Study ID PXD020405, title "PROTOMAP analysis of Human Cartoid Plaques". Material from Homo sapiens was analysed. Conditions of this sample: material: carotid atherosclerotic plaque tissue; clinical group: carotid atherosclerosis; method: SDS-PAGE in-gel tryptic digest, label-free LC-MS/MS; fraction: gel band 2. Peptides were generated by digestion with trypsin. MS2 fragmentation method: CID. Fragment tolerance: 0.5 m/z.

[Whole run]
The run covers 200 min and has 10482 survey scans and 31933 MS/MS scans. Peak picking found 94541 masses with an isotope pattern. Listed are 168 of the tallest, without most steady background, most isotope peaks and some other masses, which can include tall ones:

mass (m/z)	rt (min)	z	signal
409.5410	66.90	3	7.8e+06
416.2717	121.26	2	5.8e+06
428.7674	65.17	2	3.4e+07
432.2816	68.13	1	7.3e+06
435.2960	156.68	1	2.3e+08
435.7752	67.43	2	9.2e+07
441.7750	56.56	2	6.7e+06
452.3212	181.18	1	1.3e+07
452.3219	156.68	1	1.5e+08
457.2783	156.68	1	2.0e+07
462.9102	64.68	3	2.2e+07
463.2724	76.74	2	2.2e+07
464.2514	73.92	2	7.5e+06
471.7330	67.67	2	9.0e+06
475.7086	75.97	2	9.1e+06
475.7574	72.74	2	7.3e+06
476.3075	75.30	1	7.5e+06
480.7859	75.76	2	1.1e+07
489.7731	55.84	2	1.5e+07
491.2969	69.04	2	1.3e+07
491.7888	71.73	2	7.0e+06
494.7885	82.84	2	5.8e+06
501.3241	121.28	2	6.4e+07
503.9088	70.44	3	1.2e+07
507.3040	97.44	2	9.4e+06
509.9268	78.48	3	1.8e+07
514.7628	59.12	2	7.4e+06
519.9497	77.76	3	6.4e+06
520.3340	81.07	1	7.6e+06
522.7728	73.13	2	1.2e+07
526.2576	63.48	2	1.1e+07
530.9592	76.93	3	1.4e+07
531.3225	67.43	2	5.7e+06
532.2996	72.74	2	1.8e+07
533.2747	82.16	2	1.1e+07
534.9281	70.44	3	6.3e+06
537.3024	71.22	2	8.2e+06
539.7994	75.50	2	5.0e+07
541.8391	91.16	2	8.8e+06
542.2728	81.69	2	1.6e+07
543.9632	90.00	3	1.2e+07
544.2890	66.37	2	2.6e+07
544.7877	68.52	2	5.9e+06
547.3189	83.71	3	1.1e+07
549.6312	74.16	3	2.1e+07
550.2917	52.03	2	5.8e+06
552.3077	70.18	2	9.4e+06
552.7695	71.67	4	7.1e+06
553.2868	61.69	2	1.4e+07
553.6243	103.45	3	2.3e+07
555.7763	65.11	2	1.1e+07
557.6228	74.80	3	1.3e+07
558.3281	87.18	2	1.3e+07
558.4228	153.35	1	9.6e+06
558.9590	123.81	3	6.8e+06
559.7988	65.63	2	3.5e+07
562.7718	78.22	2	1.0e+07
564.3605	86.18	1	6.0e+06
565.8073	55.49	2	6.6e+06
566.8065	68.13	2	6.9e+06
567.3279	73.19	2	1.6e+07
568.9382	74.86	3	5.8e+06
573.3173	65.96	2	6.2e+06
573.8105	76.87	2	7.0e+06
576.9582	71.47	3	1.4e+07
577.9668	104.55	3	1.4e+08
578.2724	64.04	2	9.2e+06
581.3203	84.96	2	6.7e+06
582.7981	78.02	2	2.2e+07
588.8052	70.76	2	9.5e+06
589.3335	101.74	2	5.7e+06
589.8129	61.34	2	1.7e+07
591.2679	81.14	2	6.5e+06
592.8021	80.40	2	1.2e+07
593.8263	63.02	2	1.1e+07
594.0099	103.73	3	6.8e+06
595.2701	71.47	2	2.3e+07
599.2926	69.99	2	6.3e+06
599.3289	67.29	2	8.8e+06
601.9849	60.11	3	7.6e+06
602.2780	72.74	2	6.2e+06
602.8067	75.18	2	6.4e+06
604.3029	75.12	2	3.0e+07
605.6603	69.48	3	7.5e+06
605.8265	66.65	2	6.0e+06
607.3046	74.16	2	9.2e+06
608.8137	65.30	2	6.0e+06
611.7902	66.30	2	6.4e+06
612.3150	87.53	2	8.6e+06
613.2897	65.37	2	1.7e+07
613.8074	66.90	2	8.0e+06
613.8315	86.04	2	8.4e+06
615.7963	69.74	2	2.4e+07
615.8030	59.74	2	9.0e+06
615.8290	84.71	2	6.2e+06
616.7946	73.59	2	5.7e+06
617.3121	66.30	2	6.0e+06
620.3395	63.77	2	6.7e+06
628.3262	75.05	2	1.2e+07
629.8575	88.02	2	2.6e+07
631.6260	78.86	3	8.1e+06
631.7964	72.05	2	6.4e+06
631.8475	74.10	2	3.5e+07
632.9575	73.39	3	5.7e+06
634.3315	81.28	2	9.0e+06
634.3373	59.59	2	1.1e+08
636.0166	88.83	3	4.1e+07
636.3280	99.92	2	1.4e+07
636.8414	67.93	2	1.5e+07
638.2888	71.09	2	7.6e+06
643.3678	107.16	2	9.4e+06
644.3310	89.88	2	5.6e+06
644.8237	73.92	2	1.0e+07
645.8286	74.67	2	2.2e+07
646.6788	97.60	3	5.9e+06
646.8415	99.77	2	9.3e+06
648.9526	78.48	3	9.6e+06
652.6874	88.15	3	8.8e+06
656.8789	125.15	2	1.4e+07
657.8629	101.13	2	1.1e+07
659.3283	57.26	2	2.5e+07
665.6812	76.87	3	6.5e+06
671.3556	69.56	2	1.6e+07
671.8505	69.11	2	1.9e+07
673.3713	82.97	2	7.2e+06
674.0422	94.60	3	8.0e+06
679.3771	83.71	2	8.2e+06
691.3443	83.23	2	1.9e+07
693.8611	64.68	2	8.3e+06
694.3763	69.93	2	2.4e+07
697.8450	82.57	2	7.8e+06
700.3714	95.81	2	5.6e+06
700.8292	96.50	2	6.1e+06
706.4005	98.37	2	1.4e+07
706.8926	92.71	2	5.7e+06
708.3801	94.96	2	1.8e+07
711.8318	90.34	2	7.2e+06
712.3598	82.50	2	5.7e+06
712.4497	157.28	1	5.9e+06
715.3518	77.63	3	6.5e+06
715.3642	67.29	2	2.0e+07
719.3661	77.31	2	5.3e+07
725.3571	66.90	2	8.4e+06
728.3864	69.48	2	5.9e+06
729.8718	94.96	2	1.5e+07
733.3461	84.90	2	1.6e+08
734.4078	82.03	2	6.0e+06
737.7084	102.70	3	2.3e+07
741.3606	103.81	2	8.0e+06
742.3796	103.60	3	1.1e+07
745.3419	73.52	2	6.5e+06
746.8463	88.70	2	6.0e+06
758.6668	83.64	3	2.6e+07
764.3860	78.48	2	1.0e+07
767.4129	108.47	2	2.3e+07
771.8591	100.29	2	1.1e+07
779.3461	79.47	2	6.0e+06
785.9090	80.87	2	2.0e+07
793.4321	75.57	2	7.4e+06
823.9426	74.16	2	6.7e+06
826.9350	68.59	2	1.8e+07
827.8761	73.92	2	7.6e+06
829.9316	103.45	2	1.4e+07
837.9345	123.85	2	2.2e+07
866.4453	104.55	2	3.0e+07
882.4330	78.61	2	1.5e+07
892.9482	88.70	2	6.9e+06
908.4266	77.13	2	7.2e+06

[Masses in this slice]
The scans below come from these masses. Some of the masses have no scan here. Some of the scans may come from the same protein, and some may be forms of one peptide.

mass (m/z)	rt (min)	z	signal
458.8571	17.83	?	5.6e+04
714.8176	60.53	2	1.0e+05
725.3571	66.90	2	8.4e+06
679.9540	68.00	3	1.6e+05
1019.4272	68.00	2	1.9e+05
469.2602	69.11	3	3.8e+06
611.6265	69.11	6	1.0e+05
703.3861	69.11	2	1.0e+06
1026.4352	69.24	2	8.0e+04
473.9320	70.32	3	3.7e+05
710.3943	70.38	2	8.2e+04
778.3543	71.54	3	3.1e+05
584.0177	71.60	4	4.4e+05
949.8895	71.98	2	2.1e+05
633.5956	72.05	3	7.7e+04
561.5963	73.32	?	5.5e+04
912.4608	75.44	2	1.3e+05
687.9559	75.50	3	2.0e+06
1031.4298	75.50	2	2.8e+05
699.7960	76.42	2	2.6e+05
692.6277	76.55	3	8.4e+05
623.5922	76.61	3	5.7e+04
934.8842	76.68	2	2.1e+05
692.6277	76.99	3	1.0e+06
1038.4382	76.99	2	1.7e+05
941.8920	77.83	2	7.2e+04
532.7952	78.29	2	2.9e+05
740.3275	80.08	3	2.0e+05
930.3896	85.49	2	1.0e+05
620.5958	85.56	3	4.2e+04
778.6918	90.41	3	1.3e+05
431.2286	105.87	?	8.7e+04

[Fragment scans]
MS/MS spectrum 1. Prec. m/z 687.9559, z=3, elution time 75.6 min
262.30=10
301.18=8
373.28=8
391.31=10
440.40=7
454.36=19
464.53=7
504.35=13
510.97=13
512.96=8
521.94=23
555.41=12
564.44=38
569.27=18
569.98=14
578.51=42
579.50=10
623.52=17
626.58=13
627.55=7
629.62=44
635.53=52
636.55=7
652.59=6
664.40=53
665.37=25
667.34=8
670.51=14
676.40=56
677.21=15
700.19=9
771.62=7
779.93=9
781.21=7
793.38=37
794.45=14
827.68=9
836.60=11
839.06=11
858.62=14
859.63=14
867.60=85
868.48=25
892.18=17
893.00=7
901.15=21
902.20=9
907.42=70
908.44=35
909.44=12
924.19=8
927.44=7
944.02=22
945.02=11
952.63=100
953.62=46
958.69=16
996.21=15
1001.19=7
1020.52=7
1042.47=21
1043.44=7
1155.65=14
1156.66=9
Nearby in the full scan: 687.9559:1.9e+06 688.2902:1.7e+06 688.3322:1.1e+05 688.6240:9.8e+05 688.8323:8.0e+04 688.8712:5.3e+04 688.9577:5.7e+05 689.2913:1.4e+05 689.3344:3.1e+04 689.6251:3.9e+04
Peaks accounted for: y2 = 262.30, y3 = 391.31, y4 = 504.35, y5 = 664.40, y6 = 793.38, y7 = 907.42, y7^2+ = 454.36, y8 = 1020.52, y8^2+ = 510.97, y13^2+ = 839.06, y14^2+ = 867.60, y15^2+ = 924.19, y16^2+ = 952.63, y17^2+ = 996.21, b9 = 927.44, b9^2+ = 464.53, b10 = 1042.47, b10^2+ = 521.94, b11 = 1155.65, b11^2+ = 578.51, b13^2+ = 700.19, b14^2+ = 779.93, b15^2+ = 836.60, b16^2+ = 901.15, b17^2+ = 958.69, y3-H2O = 373.28, b10-H2O^2+ = 512.96, b11-H2O^2+ = 569.27, b12^2+ or y16^3+ = 635.53, y5 M+1 = 665.37, y6 M+1 = 794.45, y7 M+1 = 908.44, b10 M+1 = 1043.44, b11 M+1 = 1156.66
Rank 1: ASGLGDHC(+57.02)EDINEC(+57.02)LEDK
Match probability: 99%

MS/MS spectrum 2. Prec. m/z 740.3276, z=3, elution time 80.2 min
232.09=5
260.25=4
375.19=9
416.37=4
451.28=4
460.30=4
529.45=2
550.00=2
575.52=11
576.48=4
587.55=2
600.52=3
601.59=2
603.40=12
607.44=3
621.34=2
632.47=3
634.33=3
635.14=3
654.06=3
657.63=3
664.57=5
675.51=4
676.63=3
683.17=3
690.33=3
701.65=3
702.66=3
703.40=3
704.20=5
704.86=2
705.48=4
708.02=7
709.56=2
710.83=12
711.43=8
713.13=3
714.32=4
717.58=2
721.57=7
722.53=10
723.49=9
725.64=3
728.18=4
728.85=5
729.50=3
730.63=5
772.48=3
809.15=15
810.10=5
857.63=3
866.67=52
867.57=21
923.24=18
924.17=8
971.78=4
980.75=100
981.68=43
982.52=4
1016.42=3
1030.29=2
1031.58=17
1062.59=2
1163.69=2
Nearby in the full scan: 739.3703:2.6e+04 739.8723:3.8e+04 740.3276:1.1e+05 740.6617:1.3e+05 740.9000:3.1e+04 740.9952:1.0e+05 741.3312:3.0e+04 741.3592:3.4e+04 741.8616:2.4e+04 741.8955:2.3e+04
Peaks accounted for: y5 = 621.34, y9^2+ = 550.00, y11^2+ = 664.57, y13^2+ = 809.15, y14^2+ = 866.67, y15^2+ = 923.24, y16^2+ = 980.75, b2 = 260.25, b3 = 375.19, b6-H2O = 714.32, b5 or y5-H2O = 603.40
Rank 1: C(+57.02)VDIDEC(+57.02)TQVQHLC(+71.04)SQGR
Match probability: 70%

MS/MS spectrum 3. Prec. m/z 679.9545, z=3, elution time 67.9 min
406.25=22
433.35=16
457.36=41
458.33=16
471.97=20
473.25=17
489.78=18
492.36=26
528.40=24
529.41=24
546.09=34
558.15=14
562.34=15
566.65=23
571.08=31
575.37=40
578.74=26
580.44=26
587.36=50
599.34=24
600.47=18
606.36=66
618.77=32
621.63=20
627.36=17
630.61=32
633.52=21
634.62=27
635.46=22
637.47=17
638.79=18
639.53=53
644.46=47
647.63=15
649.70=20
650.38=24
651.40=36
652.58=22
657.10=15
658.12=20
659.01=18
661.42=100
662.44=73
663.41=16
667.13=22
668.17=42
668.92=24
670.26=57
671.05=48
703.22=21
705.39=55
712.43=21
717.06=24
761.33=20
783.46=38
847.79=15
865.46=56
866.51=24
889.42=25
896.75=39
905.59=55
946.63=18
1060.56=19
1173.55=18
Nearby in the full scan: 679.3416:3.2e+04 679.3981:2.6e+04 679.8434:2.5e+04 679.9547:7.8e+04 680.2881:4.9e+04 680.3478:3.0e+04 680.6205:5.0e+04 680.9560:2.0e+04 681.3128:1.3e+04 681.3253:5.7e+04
Peaks accounted for: y4 = 492.36, y5 = 606.36, y6 = 705.39, y7 = 865.46, y7^2+ = 433.35, y8^2+ = 489.78, y10^2+ = 575.37, y11^2+ = 639.53, y13^2+ = 783.46, y14^2+ = 847.79, y15^2+ = 905.59, b4 = 473.25, b6 = 761.33, b7 = 889.42, b9 = 1060.56, b10 = 1173.55, b10^2+ = 587.36, b12^2+ = 717.06
Rank 1: DIDEC(+57.02)QQGNLC(+57.02)VNGQC(+57.02)K
Match probability: 99%

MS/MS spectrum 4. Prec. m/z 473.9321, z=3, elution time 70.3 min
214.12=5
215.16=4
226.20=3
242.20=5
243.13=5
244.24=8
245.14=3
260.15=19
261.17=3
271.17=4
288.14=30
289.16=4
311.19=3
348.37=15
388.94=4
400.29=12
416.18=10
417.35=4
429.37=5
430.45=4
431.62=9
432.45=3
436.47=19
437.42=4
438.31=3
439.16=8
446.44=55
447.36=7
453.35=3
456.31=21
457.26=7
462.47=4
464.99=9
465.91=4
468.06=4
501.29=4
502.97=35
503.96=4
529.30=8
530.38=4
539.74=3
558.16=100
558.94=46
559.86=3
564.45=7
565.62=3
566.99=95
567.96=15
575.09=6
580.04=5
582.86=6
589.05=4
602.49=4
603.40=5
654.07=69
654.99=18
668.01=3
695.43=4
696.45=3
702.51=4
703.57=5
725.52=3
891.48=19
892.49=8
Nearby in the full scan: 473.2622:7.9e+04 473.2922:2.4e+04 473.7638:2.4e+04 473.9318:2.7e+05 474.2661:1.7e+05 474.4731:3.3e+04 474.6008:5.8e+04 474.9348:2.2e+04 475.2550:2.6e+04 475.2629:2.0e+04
Peaks accounted for: y2 = 244.24, y5 = 501.29, y7 = 695.43, y7^2+ = 348.37, y9 = 891.48, y9^2+ = 446.44, y10^2+ = 502.97, y11^2+ = 566.99, y12^2+ = 654.07, y12^3+ = 436.47, b2 = 288.14, b3 = 416.18, b4 = 529.30, b6 = 725.52, b7^2+ = 431.62, a2 = 260.15, y9 M+1 = 892.49
Rank 1: LC(+71.04)QIPVHGASVPK
Match probability: 90%

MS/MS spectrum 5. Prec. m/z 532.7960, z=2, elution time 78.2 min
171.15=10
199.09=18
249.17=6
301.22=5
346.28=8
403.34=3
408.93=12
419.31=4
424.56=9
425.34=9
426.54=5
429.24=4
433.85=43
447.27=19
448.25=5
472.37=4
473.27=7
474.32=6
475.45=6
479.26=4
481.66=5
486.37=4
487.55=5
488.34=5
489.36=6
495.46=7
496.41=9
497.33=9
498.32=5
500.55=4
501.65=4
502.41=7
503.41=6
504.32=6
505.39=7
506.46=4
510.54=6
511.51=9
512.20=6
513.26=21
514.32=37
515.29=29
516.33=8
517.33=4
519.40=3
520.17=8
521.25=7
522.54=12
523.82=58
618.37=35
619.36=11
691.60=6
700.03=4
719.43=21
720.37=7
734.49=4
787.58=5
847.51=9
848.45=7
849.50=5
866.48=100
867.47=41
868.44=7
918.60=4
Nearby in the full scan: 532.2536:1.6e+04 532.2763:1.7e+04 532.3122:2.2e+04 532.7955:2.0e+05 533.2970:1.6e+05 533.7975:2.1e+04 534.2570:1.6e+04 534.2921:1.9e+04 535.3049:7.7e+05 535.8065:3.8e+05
Peaks accounted for: y5 = 618.37, y6 = 719.43, y7 = 866.48, y7^2+ = 433.85, b2 = 199.09, b3 = 346.28, b4 = 447.27, b8 = 918.60, b4-H2O = 429.24, a2 = 171.15, a4 = 419.31, precursor-H2O^2+ = 523.82, b4 M+1 = 448.25, y5 M+1 = 619.36, y6 M+1 = 720.37, y7 M+1 = 867.47
Rank 1: VVFTPSIC(+71.04)K
Match probability: 55%

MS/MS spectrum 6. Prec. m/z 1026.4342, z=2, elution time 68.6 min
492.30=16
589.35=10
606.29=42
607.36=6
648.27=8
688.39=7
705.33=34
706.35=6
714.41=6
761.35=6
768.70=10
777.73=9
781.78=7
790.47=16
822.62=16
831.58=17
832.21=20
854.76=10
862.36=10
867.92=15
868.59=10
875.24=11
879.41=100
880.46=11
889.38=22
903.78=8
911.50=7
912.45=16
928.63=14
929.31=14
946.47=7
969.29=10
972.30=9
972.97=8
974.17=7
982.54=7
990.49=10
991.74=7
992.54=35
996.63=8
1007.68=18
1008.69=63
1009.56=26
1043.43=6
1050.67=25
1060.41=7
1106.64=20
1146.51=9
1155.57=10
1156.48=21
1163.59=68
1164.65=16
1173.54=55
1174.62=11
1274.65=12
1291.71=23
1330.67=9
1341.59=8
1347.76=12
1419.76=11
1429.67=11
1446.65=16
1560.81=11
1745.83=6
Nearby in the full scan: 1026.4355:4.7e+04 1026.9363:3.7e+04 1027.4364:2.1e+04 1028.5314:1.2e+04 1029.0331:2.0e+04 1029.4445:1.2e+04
Compared with scan 3, the neutral mass is about 14.01 Da heavier. Recurring here: that scan's b6, b7, b9, b10, y4, y5 and y6. Shifted by that mass, divided by the ion's charge: that scan's y7 to 879.41, y13^2+ to 790.47, y15^2+ to 912.45.
Peaks accounted for: y4 = 492.30, y5 = 606.29, y6 = 705.33, y7 = 879.41, y8 = 992.54, y9 = 1106.64, y10 = 1163.59, y11 = 1291.71, y12 = 1419.76, y13^2+ = 790.47, y15^2+ = 912.45, y16^2+ = 969.29, b6 = 761.35, b7 = 889.38, b8 = 946.47, b9 = 1060.41, b10 = 1173.54, b12 = 1446.65, b13 = 1560.81, b15 = 1745.83, y5-NH3 = 589.35, y6-NH3 = 688.39, y7-NH3 = 862.36, y10-NH3 = 1146.51, y11-NH3 = 1274.65, b8-NH3 = 929.31, b9-NH3 = 1043.43, b10-H2O = 1155.57, b10-NH3 = 1156.48, b12-NH3 = 1429.67, y5 M+1 = 607.36, y6 M+1 = 706.35, y7 M+1 = 880.46, y10 M+1 = 1164.65, b10 M+1 = 1174.62
Rank 1: DIDEC(+57.02)QQGNLC(+71.04)VNGQC(+57.02)K
Match probability: 90%

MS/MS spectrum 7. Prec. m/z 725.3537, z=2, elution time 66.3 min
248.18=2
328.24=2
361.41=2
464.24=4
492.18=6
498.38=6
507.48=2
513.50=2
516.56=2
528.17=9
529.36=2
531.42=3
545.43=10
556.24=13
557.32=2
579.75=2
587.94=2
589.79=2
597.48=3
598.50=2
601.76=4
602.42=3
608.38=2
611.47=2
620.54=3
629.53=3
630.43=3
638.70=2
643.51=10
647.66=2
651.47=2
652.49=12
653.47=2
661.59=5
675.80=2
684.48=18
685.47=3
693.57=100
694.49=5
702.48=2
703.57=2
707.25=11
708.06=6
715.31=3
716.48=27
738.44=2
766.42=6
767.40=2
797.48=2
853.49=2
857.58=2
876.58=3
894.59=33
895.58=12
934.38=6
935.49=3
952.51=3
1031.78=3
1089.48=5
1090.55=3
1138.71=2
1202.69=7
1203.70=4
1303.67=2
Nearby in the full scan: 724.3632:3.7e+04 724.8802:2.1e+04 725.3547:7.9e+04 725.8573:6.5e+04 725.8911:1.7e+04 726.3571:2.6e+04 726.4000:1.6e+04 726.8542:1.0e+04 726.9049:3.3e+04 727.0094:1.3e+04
Peaks accounted for: y3 = 361.41, y4 = 498.38, y5 = 597.48, y6 = 684.48, y7 = 797.48, y8 = 894.59, y9 = 1031.78, y9^2+ = 516.56, b4 = 556.24, b6 = 766.42, b7 = 853.49, b8 = 952.51, b9 = 1089.48, b9^2+ = 545.43, b10 = 1202.69, b11 = 1303.67, b11^2+ = 652.49, y8-H2O = 876.58, b8-H2O = 934.38, b11-H2O^2+ = 643.51, a4 = 528.17, precursor-H2O^2+ = 716.48, b4 M+1 = 557.32, y6 M+1 = 685.47, b6 M+1 = 767.40, y8 M+1 = 895.58, b9 M+1 = 1090.55, b10 M+1 = 1203.70
Rank 1: (-17.03)-QC(+57.02)M(+15.99)HPLSVHLTK
Match probability: 99%

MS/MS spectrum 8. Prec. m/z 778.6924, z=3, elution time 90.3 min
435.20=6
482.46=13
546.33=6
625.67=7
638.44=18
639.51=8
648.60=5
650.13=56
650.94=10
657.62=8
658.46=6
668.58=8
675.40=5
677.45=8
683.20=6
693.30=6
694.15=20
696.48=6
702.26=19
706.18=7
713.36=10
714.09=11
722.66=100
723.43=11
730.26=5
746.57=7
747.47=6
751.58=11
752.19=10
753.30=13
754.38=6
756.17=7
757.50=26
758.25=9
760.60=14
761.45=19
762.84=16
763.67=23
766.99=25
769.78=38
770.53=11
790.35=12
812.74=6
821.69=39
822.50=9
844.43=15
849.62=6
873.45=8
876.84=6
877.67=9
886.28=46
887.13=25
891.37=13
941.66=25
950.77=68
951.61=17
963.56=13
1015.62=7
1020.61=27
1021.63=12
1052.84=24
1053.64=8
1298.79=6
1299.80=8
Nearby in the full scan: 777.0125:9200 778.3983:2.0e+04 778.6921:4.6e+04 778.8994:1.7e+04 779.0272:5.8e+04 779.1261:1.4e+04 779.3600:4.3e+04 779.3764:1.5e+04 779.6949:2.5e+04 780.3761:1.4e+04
Peaks accounted for: y6 = 638.44, y7 = 753.30, y9 = 963.56, y9^2+ = 482.46, y10 = 1020.61, y13^2+ = 694.15, y14^2+ = 722.66, y16^2+ = 821.69, y17^2+ = 886.28, y18^2+ = 950.77, y20^2+ = 1052.84, y20^3+ = 702.26, b4 = 435.20, b6 = 693.30, b8 = 891.37, y14-H2O^2+ = 713.36, y18-H2O^2+ = 941.66, b8-H2O = 873.45, b17^2+ or y17-NH3^2+ = 877.67, y6 M+1 = 639.51, y7 M+1 = 754.38, y10 M+1 = 1021.63
Rank 1: DDGM(+15.99)EEVVGHTQGPLDGSLYAK
Match probability: 99%

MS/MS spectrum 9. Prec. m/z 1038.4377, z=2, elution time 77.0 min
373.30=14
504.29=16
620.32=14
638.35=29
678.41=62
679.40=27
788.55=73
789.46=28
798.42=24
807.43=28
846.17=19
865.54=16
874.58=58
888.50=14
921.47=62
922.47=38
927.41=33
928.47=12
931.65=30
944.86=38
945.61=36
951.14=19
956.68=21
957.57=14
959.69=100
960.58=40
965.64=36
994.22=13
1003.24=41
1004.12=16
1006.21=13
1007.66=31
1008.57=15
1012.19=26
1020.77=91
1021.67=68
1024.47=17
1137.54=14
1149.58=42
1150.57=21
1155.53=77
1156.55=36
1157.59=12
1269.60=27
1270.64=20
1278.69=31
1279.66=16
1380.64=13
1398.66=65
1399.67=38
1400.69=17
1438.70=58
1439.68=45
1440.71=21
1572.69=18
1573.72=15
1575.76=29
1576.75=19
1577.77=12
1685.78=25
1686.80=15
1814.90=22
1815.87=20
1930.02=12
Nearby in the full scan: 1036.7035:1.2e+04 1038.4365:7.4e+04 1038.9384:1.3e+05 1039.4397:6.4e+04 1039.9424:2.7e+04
Relative to scan 1, this peptide measures about 14.01 Da heavier. Recurring here: that scan's b9, b11 and y4. Moved by the same mass, divided by the ion's charge: scan 1's b17^2+ to 965.64, y5 to 678.41, y6 to 807.43, y7 to 921.47, y13^2+ to 846.17.
Peaks accounted for: y4 = 504.29, y5 = 678.41, y6 = 807.43, y7 = 921.47, y9 = 1149.58, y10 = 1278.69, y11 = 1438.70, y12 = 1575.76, y12^2+ = 788.55, y13^2+ = 846.17, y14^2+ = 874.58, y16^2+ = 959.69, y17^2+ = 1003.24, b7 = 638.35, b8 = 798.42, b9 = 927.41, b11 = 1155.53, b12 = 1269.60, b13 = 1398.66, b14 = 1572.69, b15 = 1685.78, b16 = 1814.90, b17^2+ = 965.64, y3-H2O = 373.30, y14-H2O^2+ = 865.54, y17-H2O^2+ = 994.22, b7-H2O = 620.32, b10-H2O = 1024.47, b11-H2O = 1137.54, b13-H2O = 1380.64, y5 M+1 = 679.40, y7 M+1 = 922.47, b9 M+1 = 928.47, y9 M+1 = 1150.57, b11 M+1 = 1156.55, b12 M+1 = 1270.64, y10 M+1 = 1279.66, b13 M+1 = 1399.67, y11 M+1 = 1439.68, b14 M+1 = 1573.72, y12 M+1 = 1576.75, b15 M+1 = 1686.80, b16 M+1 = 1815.87
Rank 1: ASGLGDHC(+57.02)EDINEC(+71.04)LEDK
Match probability: 90%

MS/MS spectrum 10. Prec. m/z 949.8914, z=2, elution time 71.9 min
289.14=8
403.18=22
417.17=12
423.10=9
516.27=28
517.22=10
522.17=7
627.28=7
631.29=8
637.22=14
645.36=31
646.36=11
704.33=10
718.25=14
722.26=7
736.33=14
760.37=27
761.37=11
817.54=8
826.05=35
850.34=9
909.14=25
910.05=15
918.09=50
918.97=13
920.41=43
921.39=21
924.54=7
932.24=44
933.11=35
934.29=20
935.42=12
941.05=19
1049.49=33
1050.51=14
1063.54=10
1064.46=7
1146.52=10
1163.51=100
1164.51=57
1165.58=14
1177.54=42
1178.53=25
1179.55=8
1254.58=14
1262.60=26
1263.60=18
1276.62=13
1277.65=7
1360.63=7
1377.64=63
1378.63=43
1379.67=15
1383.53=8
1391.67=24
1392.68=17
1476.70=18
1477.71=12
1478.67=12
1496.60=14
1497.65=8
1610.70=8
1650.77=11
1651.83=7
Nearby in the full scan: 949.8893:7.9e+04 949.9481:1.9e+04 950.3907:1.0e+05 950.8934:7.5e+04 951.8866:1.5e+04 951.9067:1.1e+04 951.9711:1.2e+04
Peaks accounted for: y2 = 289.14, y3 = 403.18, y4 = 516.27, y5 = 645.36, y6 = 760.37, y7 = 920.41, y8 = 1049.49, y9 = 1163.51, y10 = 1262.60, y11 = 1377.64, y12 = 1476.70, y13 = 1650.77, y13^2+ = 826.05, b3 = 423.10, b4 = 522.17, b5 = 637.22, b6 = 736.33, b7 = 850.34, b10 = 1254.58, b11 = 1383.53, b12 = 1496.60, b13 = 1610.70, y5-H2O = 627.28, y9-NH3 = 1146.52, y11-NH3 = 1360.63, b6-H2O = 718.25, b12-H2O = 1478.67, precursor-H2O^2+ = 941.05, y4 M+1 = 517.22, y5 M+1 = 646.36, y6 M+1 = 761.37, y7 M+1 = 921.39, y8 M+1 = 1050.51, y9 M+1 = 1164.51, y10 M+1 = 1263.60, y11 M+1 = 1378.63, y12 M+1 = 1477.71, b12 M+1 = 1497.65, y13 M+1 = 1651.83
Rank 1: M(+15.99)TC(+71.04)VDVNEC(+57.02)DELNNR
Match probability: 90%

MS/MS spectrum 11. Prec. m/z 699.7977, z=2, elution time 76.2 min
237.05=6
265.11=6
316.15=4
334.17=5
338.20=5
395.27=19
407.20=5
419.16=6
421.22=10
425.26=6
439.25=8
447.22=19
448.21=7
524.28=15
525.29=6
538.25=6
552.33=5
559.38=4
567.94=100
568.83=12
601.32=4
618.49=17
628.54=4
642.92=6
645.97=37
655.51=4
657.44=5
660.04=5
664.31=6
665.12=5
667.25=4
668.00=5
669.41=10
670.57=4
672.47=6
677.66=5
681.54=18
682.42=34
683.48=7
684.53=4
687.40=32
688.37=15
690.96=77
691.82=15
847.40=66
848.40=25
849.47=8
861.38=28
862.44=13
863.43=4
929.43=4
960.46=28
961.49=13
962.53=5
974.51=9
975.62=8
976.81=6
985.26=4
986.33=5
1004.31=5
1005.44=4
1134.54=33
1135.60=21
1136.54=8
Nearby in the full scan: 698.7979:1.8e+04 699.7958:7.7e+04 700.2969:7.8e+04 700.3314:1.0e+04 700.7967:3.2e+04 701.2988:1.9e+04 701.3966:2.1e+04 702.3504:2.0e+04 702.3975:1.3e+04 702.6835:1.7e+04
Peaks accounted for: y2 = 338.20, y3 = 395.27, y4 = 524.28, y5 = 687.40, y6 = 847.40, y7 = 960.46, y8 = 1134.54, y8^2+ = 567.94, y9^2+ = 618.49, b2 = 265.11, b3 = 439.25, b4 = 552.33, b7 = 1004.31, y5-H2O = 669.41, b3-H2O = 421.22, b7-H2O = 986.33, precursor-H2O^2+ = 690.96, y4 M+1 = 525.29, y5-H2O M+1 = 670.57, y5 M+1 = 688.37, y6 M+1 = 848.40, y7 M+1 = 961.49, b7 M+1 = 1005.44, y8 M+1 = 1135.60
Rank 1: YTC(+71.04)IC(+57.02)YEGYR
Match probability: 90%

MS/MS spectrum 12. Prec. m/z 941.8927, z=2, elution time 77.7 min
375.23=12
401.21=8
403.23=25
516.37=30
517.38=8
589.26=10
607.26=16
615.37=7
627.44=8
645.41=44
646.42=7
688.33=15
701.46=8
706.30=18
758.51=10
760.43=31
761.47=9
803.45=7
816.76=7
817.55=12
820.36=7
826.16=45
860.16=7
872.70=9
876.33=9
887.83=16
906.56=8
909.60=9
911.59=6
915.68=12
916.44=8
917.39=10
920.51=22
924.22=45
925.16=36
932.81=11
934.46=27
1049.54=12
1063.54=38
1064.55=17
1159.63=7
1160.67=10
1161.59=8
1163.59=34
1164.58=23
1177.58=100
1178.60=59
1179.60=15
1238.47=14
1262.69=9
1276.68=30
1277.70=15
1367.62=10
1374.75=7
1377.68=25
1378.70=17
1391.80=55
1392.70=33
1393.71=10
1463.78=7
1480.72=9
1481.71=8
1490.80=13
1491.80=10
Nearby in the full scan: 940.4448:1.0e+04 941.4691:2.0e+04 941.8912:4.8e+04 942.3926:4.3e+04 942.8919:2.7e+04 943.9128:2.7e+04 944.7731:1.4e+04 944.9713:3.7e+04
Against scan 10, the neutral mass is about 16.00 Da lighter. Shared peaks include that scan's y3, y4, y5, y6 and y13^2+. Shifted by that mass: that scan's b10 to 1238.47, b11 to 1367.62, b12 to 1480.72.
Peaks accounted for: y3 = 403.23, y4 = 516.37, y5 = 645.41, y6 = 760.43, y7 = 934.46, y8 = 1063.54, y9 = 1177.58, y10 = 1276.68, y11 = 1391.80, y12 = 1490.80, y13^2+ = 826.16, b5 = 607.26, b6 = 706.30, b7 = 820.36, b10 = 1238.47, b11 = 1367.62, b12 = 1480.72, y5-H2O = 627.44, y9-H2O = 1159.63, y11-NH3 = 1374.75, b3-H2O = 375.23, b5-H2O = 589.26, b6-H2O = 688.33, b7-NH3 = 803.45, b12-NH3 = 1463.78, precursor-H2O^2+ = 932.81, y4 M+1 = 517.38, y5 M+1 = 646.42, y6 M+1 = 761.47, y8 M+1 = 1064.55, y9 M+1 = 1178.60, y10 M+1 = 1277.70, y11 M+1 = 1392.70, b12 M+1 = 1481.71, y12 M+1 = 1491.80
Rank 1: MTC(+57.02)VDVNEC(+71.04)DELNNR
Match probability: 90%

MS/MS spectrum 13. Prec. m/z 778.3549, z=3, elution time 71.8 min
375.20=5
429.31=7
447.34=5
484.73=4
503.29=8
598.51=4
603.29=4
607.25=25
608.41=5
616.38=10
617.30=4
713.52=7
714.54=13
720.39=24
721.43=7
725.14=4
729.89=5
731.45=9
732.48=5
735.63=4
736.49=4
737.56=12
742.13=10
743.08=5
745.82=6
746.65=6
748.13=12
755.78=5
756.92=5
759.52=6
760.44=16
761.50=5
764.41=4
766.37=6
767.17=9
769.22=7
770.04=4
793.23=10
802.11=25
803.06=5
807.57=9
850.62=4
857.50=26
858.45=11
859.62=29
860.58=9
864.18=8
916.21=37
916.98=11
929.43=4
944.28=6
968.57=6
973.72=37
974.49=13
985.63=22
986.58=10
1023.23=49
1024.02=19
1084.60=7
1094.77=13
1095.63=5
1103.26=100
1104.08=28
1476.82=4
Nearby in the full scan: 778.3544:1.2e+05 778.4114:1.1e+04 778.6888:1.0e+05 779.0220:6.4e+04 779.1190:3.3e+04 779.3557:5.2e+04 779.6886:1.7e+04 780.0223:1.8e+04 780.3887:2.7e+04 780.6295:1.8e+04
Peaks accounted for: y4 = 447.34, y5 = 607.25, y6 = 720.39, y7 = 857.50, y8 = 985.63, y9 = 1084.60, y12^2+ = 737.56, y13^2+ = 802.11, y14^2+ = 859.62, y15^2+ = 916.21, y16^2+ = 973.72, y17^2+ = 1023.23, y18^2+ = 1103.26, b4 = 503.29, b5 = 616.38, b6 = 731.45, b12 = 1476.82, b13^2+ = 807.57, b14^2+ = 864.18, y8-NH3 = 968.57, y5 M+1 = 608.41, b5 M+1 = 617.30, y6 M+1 = 721.43, b6 M+1 = 732.48, y7 M+1 = 858.45, y8 M+1 = 986.58
Rank 1: KC(+57.02)VDIDEC(+57.02)TQVQHLC(+57.02)SQGR
Match probability: 99%

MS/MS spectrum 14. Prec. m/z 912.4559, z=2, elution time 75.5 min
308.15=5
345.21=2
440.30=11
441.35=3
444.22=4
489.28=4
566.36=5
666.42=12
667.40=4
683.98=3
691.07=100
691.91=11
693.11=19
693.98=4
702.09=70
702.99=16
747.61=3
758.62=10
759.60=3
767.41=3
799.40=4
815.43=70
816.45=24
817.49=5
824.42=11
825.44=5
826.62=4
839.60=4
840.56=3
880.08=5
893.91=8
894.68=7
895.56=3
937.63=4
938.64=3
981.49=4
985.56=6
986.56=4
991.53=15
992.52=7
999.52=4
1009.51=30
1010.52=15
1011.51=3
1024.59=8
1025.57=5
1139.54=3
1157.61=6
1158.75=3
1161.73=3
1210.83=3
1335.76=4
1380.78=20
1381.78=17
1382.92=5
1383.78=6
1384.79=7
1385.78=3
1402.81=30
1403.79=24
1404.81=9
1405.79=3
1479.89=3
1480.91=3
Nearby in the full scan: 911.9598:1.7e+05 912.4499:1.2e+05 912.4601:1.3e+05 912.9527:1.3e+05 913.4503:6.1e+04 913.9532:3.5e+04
Peaks accounted for: y4 = 440.30, y6 = 666.42, y7 = 767.41, y8 = 824.42, y9 = 937.63, y10 = 1024.59, y11 = 1161.73, y14 = 1402.81, y14^2+ = 702.09, y15^2+ = 758.62, b3 = 308.15, b8 = 799.40, b10 = 999.52, b12 = 1157.61, b14 = 1383.78, y14-H2O = 1384.79, y14-H2O^2+ = 693.11, b10-H2O = 981.49, b12-H2O = 1139.54, y4 M+1 = 441.35, y6 M+1 = 667.40, y8 M+1 = 825.44, y9 M+1 = 938.64, y10 M+1 = 1025.57, b12 M+1 = 1158.75, y14 M+1 = 1403.79
Rank 1: SGYIPSGHSLGTPEPAPR selected as M+1
Match probability: 90%

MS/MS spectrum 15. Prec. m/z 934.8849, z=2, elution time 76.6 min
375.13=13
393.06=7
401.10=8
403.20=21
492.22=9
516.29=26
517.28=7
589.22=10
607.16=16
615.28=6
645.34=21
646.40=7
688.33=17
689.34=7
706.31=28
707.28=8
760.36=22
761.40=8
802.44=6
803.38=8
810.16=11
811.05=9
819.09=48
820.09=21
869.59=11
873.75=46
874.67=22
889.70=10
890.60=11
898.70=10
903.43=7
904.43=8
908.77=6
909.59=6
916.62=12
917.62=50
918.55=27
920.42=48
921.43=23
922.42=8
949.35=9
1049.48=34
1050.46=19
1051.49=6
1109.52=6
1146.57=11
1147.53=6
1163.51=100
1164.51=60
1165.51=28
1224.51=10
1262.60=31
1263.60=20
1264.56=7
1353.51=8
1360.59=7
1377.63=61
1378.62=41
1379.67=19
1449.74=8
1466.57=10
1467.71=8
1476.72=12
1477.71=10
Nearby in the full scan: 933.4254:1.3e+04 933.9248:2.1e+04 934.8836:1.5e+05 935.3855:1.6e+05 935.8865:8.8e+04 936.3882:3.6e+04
Compared with scan 12, this peptide measures about 14.02 Da lighter. Shared peaks include that scan's b5, b6, y3, y4, y5 and y6. Shifted by that mass: scan 12's b10 to 1224.51, b11 to 1353.51, b12 to 1466.57, y7 to 920.42, y8 to 1049.48.
Peaks accounted for: y3 = 403.20, y4 = 516.29, y5 = 645.34, y6 = 760.36, y7 = 920.42, y8 = 1049.48, y9 = 1163.51, y10 = 1262.60, y11 = 1377.63, y12 = 1476.72, y13^2+ = 819.09, y14^2+ = 869.59, b3 = 393.06, b4 = 492.22, b5 = 607.16, b6 = 706.31, b8 = 949.35, b9 = 1109.52, b10 = 1224.51, b11 = 1353.51, b12 = 1466.57, y7-NH3 = 903.43, y11-NH3 = 1360.59, b3-H2O = 375.13, b5-H2O = 589.22, b6-H2O = 688.33, b7-H2O = 802.44, b7-NH3 = 803.38, y4 M+1 = 517.28, y5 M+1 = 646.40, b6 M+1 = 707.28, y6 M+1 = 761.40, y7 M+1 = 921.43, y8 M+1 = 1050.46, y9 M+1 = 1164.51, y10 M+1 = 1263.60, y11 M+1 = 1378.62, b12 M+1 = 1467.71, y12 M+1 = 1477.71
Rank 1: MTC(+57.02)VDVNEC(+57.02)DELNNR
Match probability: 99%

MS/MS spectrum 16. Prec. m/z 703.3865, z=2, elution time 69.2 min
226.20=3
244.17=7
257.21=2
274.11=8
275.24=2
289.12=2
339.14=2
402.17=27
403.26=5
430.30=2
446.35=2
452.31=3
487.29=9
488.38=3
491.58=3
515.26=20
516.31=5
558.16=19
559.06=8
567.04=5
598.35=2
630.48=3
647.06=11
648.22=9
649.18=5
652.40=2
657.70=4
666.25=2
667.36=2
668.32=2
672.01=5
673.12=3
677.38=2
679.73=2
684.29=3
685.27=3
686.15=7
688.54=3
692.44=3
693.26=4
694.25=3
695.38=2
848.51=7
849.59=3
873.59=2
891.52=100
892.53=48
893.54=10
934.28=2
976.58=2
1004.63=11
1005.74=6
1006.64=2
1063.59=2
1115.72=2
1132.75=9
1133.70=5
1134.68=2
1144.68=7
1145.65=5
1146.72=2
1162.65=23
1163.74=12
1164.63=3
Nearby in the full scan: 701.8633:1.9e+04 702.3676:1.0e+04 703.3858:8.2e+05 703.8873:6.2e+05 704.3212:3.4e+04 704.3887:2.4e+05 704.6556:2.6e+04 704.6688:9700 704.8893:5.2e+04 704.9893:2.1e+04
Compared with scan 4, this peptide measures about 14.02 Da lighter. Shared peaks include scan 4's y2 and y9. Moved by the same mass, divided by the ion's charge: scan 4's b2 to 274.11, b3 to 402.17, b4 to 515.26, y12^2+ to 647.06.
Peaks accounted for: y2 = 244.17, y4 = 430.30, y9 = 891.52, y10 = 1004.63, y11 = 1132.75, y12^2+ = 647.06, b2 = 274.11, b3 = 402.17, b4 = 515.26, b7 = 848.51, b9 = 976.58, b10 = 1063.59, b11 = 1162.65, y2-H2O = 226.20, y7-H2O = 677.38, y9-H2O = 873.59, b11-H2O = 1144.68, a4 = 487.29, y6 or y11-H2O^2+ = 558.16, b3 M+1 = 403.26, b4 M+1 = 516.31, b7 M+1 = 849.59, y9 M+1 = 892.53, y10 M+1 = 1005.74, y11 M+1 = 1133.70, b11 M+1 = 1163.74
Rank 1: LC(+57.02)QIPVHGASVPK
Match probability: 99%

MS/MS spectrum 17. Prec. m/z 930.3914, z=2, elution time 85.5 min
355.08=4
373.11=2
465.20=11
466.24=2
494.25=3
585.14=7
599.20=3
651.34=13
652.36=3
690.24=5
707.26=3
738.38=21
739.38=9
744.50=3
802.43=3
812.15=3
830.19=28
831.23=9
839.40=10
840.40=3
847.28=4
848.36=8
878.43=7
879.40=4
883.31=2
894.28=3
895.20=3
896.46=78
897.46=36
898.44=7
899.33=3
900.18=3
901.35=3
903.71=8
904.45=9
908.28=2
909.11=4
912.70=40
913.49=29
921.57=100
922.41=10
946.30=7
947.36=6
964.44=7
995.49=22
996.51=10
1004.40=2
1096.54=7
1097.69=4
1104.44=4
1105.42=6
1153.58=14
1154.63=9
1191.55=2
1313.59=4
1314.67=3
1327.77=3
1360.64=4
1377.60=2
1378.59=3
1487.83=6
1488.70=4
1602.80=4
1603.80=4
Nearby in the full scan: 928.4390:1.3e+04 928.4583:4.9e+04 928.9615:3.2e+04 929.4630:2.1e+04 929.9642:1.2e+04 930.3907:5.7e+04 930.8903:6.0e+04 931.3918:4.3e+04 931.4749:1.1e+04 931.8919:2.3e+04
Peaks accounted for: y4 = 465.20, y5 = 651.34, y6 = 738.38, y7 = 839.40, y8 = 896.46, y9 = 995.49, y10 = 1096.54, y11 = 1153.58, y12 = 1313.59, y13^2+ = 744.50, y14 = 1602.80, b3 = 373.11, b5 = 707.26, b8 = 964.44, y8-H2O = 878.43, b3-H2O = 355.08, b5-NH3 = 690.24, b7-H2O = 847.28, b7-NH3 = 848.36, b8-H2O = 946.30, b9-NH3 = 1004.40, b10-H2O = 1104.44, b10-NH3 = 1105.42, b11-H2O = 1191.55, b12-H2O = 1377.60, b12-NH3 = 1378.59, precursor-H2O^2+ = 921.57, y4 M+1 = 466.24, y5 M+1 = 652.36, y6 M+1 = 739.38, y7 M+1 = 840.40, y8 M+1 = 897.46, y9 M+1 = 996.51, y10 M+1 = 1097.69, y11 M+1 = 1154.63, y12 M+1 = 1314.67, y14 M+1 = 1603.80
Rank 1: QEDC(+71.04)C(+57.02)GTVGTSWGFNK
Match probability: 90%

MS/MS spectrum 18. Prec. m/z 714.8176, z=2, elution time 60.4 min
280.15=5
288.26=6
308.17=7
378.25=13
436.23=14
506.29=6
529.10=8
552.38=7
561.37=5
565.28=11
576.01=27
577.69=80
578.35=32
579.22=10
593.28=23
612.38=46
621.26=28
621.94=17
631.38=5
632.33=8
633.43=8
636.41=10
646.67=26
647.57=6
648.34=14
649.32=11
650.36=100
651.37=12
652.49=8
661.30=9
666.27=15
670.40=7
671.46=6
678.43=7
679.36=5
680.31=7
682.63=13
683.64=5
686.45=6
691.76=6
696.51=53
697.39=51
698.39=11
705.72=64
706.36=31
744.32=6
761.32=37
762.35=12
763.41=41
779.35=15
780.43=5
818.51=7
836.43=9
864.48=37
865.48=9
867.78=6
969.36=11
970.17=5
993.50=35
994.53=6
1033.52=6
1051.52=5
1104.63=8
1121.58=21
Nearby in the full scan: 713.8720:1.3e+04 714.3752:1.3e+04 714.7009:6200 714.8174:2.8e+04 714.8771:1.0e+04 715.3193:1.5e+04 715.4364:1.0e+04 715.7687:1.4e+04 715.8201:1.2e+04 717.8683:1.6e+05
Peaks accounted for: y3 = 378.25, y4 = 506.29, y5 = 593.28, y6 = 650.36, y7 = 763.41, y8 = 864.48, y9 = 993.50, y10 = 1121.58, y10^2+ = 561.37, b2 = 308.17, b3 = 436.23, b4 = 565.28, b5 = 666.27, b6 = 779.35, b7 = 836.43, b9 = 1051.52, y6-H2O = 632.33, y10-NH3 = 1104.63, b5-H2O = 648.34, b6-H2O = 761.32, b7-H2O = 818.51, b9-H2O = 1033.52, a2 = 280.15, precursor-H2O^2+ = 705.72, y6 M+1 = 651.37, b6 M+1 = 780.43, y8 M+1 = 865.48, y9 M+1 = 994.53
Rank 1: C(+57.02)FQETIGSQC(+71.04)GK
Match probability: 70%

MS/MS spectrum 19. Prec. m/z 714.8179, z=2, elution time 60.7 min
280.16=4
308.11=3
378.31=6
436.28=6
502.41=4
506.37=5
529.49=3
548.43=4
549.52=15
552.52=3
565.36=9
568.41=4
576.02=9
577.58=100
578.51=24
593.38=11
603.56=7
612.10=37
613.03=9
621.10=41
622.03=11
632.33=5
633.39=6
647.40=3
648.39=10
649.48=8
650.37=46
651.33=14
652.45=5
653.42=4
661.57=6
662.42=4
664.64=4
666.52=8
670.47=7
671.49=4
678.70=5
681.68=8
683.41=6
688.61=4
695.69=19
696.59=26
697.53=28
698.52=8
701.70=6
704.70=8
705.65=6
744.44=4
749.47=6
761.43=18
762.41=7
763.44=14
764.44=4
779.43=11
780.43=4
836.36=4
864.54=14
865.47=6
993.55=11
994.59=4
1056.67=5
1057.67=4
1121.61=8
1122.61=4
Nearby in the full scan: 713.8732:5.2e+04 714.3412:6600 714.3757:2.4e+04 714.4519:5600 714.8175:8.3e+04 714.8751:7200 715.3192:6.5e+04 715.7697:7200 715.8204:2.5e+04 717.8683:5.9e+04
Peaks accounted for: y3 = 378.31, y4 = 506.37, y5 = 593.38, y6 = 650.37, y7 = 763.44, y8 = 864.54, y9 = 993.55, y10 = 1121.61, b2 = 308.11, b3 = 436.28, b4 = 565.36, b6 = 779.43, b7 = 836.36, y6-H2O = 632.33, y6-NH3 = 633.39, b5-H2O = 648.39, b6-H2O = 761.43, a2 = 280.16, y6 M+1 = 651.33, y7 M+1 = 764.44, b6 M+1 = 780.43, y8 M+1 = 865.47, y9 M+1 = 994.59, y10 M+1 = 1122.61
Rank 1: C(+57.02)FQETIGSQC(+71.04)GK
Match probability: 70%

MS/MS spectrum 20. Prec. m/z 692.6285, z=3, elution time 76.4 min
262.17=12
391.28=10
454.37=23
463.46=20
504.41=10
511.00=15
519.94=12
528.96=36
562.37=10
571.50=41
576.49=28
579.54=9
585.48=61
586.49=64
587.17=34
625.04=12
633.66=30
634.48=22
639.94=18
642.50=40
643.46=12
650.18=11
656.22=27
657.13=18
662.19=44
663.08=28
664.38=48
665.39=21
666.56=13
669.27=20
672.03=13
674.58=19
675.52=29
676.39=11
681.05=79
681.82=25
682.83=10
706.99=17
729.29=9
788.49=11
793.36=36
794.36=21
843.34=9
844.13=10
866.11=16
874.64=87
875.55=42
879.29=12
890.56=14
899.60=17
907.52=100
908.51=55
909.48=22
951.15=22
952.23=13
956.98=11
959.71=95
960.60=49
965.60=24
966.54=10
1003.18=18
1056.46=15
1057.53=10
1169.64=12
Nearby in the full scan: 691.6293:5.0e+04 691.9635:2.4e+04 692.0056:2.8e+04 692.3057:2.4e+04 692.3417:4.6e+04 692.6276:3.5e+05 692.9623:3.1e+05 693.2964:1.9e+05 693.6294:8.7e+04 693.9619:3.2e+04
Peaks accounted for: y2 = 262.17, y3 = 391.28, y4 = 504.41, y5 = 664.38, y6 = 793.36, y7 = 907.52, y7^2+ = 454.37, y8^2+ = 511.00, y10^2+ = 639.94, y12^2+ = 788.49, y14^2+ = 874.64, y16^2+ = 959.71, y17^2+ = 1003.18, y17^3+ = 669.27, b10 = 1056.46, b10^2+ = 528.96, b11 = 1169.64, b11^2+ = 585.48, b12^2+ = 642.50, b13^2+ = 706.99, b15^2+ = 843.34, b17^2+ = 965.60, b11-H2O^2+ = 576.49, y5 M+1 = 665.39, y6 M+1 = 794.36, y7 M+1 = 908.51, b10 M+1 = 1057.53
Rank 1: ASGLGDHC(+57.02)E(+14.02)DINEC(+57.02)LEDK
Match probability: 30%
Next best: ASGLGDHC(+57.02)ED(+14.02)INEC(+57.02)LEDK 30%; ASGLGD(+14.02)HC(+57.02)EDINEC(+57.02)LEDK 25%

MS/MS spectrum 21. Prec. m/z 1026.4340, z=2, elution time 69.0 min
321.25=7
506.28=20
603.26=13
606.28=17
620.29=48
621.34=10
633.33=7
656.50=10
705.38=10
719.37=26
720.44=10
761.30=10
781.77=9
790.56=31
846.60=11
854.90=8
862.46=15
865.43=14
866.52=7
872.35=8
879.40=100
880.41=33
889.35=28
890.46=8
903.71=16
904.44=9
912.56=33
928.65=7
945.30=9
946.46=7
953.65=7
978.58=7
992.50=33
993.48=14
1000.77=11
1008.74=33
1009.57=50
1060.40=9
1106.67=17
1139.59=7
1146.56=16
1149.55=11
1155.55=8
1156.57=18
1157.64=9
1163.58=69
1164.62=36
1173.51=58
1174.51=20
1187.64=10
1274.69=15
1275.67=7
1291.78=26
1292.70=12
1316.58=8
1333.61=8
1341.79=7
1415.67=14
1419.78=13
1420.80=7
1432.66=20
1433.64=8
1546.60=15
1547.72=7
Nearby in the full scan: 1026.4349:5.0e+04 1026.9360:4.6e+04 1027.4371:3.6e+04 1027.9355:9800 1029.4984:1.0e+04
The same precursor as scan 6 and at about the same time. A modification may sit on another residue here, which would move the fragments between the two sites. The peaks in common include scan 6's b10, y7, y8, y9, y10, y12, y13^2+ and y15^2+.
Peaks accounted for: y2 = 321.25, y4 = 506.28, y5 = 620.29, y6 = 719.37, y7 = 879.40, y8 = 992.50, y9 = 1106.67, y10 = 1163.58, y12 = 1419.78, y13^2+ = 790.56, y14^2+ = 854.90, y15^2+ = 912.56, b5 = 633.33, b6 = 761.30, b7 = 889.35, b9 = 1060.40, b10 = 1173.51, b11 = 1333.61, b12 = 1432.66, b13 = 1546.60, y5-NH3 = 603.26, y7-NH3 = 862.46, y10-NH3 = 1146.56, b7-NH3 = 872.35, b10-H2O = 1155.55, b10-NH3 = 1156.57, b11-NH3 = 1316.58, b12-NH3 = 1415.67, y5 M+1 = 621.34, y6 M+1 = 720.44, y7 M+1 = 880.41, b7 M+1 = 890.46, y8 M+1 = 993.48, b10-NH3 M+1 = 1157.64, y10 M+1 = 1164.62, b10 M+1 = 1174.51, y12 M+1 = 1420.80, b12 M+1 = 1433.64, b13 M+1 = 1547.72
Rank 1: DIDEC(+57.02)QQGNLC(+57.02)VNGQC(+71.04)K
Match probability: 75%

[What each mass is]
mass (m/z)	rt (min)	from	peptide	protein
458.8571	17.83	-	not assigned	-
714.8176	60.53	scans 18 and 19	C(+57.02)FQETIGSQC(+71.04)GK (uncertain)	LTBP1, if the peptide is right
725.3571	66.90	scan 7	(-17.03)-QC(+57.02)M(+15.99)HPLSVHLTK	LTBP1
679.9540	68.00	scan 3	DIDEC(+57.02)QQGNLC(+57.02)VNGQC(+57.02)K	LTBP1
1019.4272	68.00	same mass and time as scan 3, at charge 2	DIDEC(+57.02)QQGNLC(+57.02)VNGQC(+57.02)K	LTBP1
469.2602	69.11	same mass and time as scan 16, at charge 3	LC(+57.02)QIPVHGASVPK	LTBP1
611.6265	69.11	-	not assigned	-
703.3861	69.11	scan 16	LC(+57.02)QIPVHGASVPK	LTBP1
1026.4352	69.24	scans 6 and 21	DIDEC(+57.02)QQGNLC(+71.04)VNGQC(+57.02)K	LTBP1
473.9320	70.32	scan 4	LC(+71.04)QIPVHGASVPK	LTBP1
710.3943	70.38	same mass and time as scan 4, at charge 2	LC(+71.04)QIPVHGASVPK	LTBP1
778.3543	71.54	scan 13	KC(+57.02)VDIDEC(+57.02)TQVQHLC(+57.02)SQGR	LTBP1
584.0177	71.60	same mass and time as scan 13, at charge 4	KC(+57.02)VDIDEC(+57.02)TQVQHLC(+57.02)SQGR	LTBP1
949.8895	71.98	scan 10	M(+15.99)TC(+71.04)VDVNEC(+57.02)DELNNR	LTBP1
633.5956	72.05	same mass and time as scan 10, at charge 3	M(+15.99)TC(+71.04)VDVNEC(+57.02)DELNNR	LTBP1
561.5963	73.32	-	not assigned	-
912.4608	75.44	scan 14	SGYIPSGHSLGTPEPAPR selected as M+1	TNS1
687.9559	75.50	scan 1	ASGLGDHC(+57.02)EDINEC(+57.02)LEDK	LTBP1
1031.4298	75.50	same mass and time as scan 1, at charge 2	ASGLGDHC(+57.02)EDINEC(+57.02)LEDK	LTBP1
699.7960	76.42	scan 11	YTC(+71.04)IC(+57.02)YEGYR	LTBP1
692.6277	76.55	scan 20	ASGLGDHC(+57.02)E(+14.02)DINEC(+57.02)LEDK (site uncertain)	LTBP1
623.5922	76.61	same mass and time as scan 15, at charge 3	MTC(+57.02)VDVNEC(+57.02)DELNNR	LTBP1
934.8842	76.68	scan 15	MTC(+57.02)VDVNEC(+57.02)DELNNR	LTBP1
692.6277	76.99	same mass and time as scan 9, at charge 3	ASGLGDHC(+57.02)EDINEC(+71.04)LEDK	LTBP1
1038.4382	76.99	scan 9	ASGLGDHC(+57.02)EDINEC(+71.04)LEDK	LTBP1
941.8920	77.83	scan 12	MTC(+57.02)VDVNEC(+71.04)DELNNR	LTBP1
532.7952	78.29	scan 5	VVFTPSIC(+71.04)K (uncertain)	LTBP1, if the peptide is right
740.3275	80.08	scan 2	C(+57.02)VDIDEC(+57.02)TQVQHLC(+71.04)SQGR (uncertain)	LTBP1, if the peptide is right
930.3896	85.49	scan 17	QEDC(+71.04)C(+57.02)GTVGTSWGFNK	LTBP1
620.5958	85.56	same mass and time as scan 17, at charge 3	QEDC(+71.04)C(+57.02)GTVGTSWGFNK	LTBP1
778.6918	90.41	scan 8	DDGM(+15.99)EEVVGHTQGPLDGSLYAK	TNS1
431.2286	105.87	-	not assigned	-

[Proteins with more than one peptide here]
- Scans 1, 3, 4, 6, 7, 9, 10, 11, 12, 13, 15, 16, 17 and 20: 8 peptides of Latent-transforming growth factor beta-binding protein 1 (LTBP1, Q14766). These scans cover residues 429-441, 578-593, 688-699, 896-905, 912-930, 1079-1095, 1152-1169 and 1658-1672 of its 1721 residues. Scans 2, 5, 18, 19 and 21 may belong here too.
- Scans 8 and 14: 2 peptides of Tensin-1 (TNS1, Q9HBL0). These scans cover residues 472-493 and 889-906 of its 1839 residues.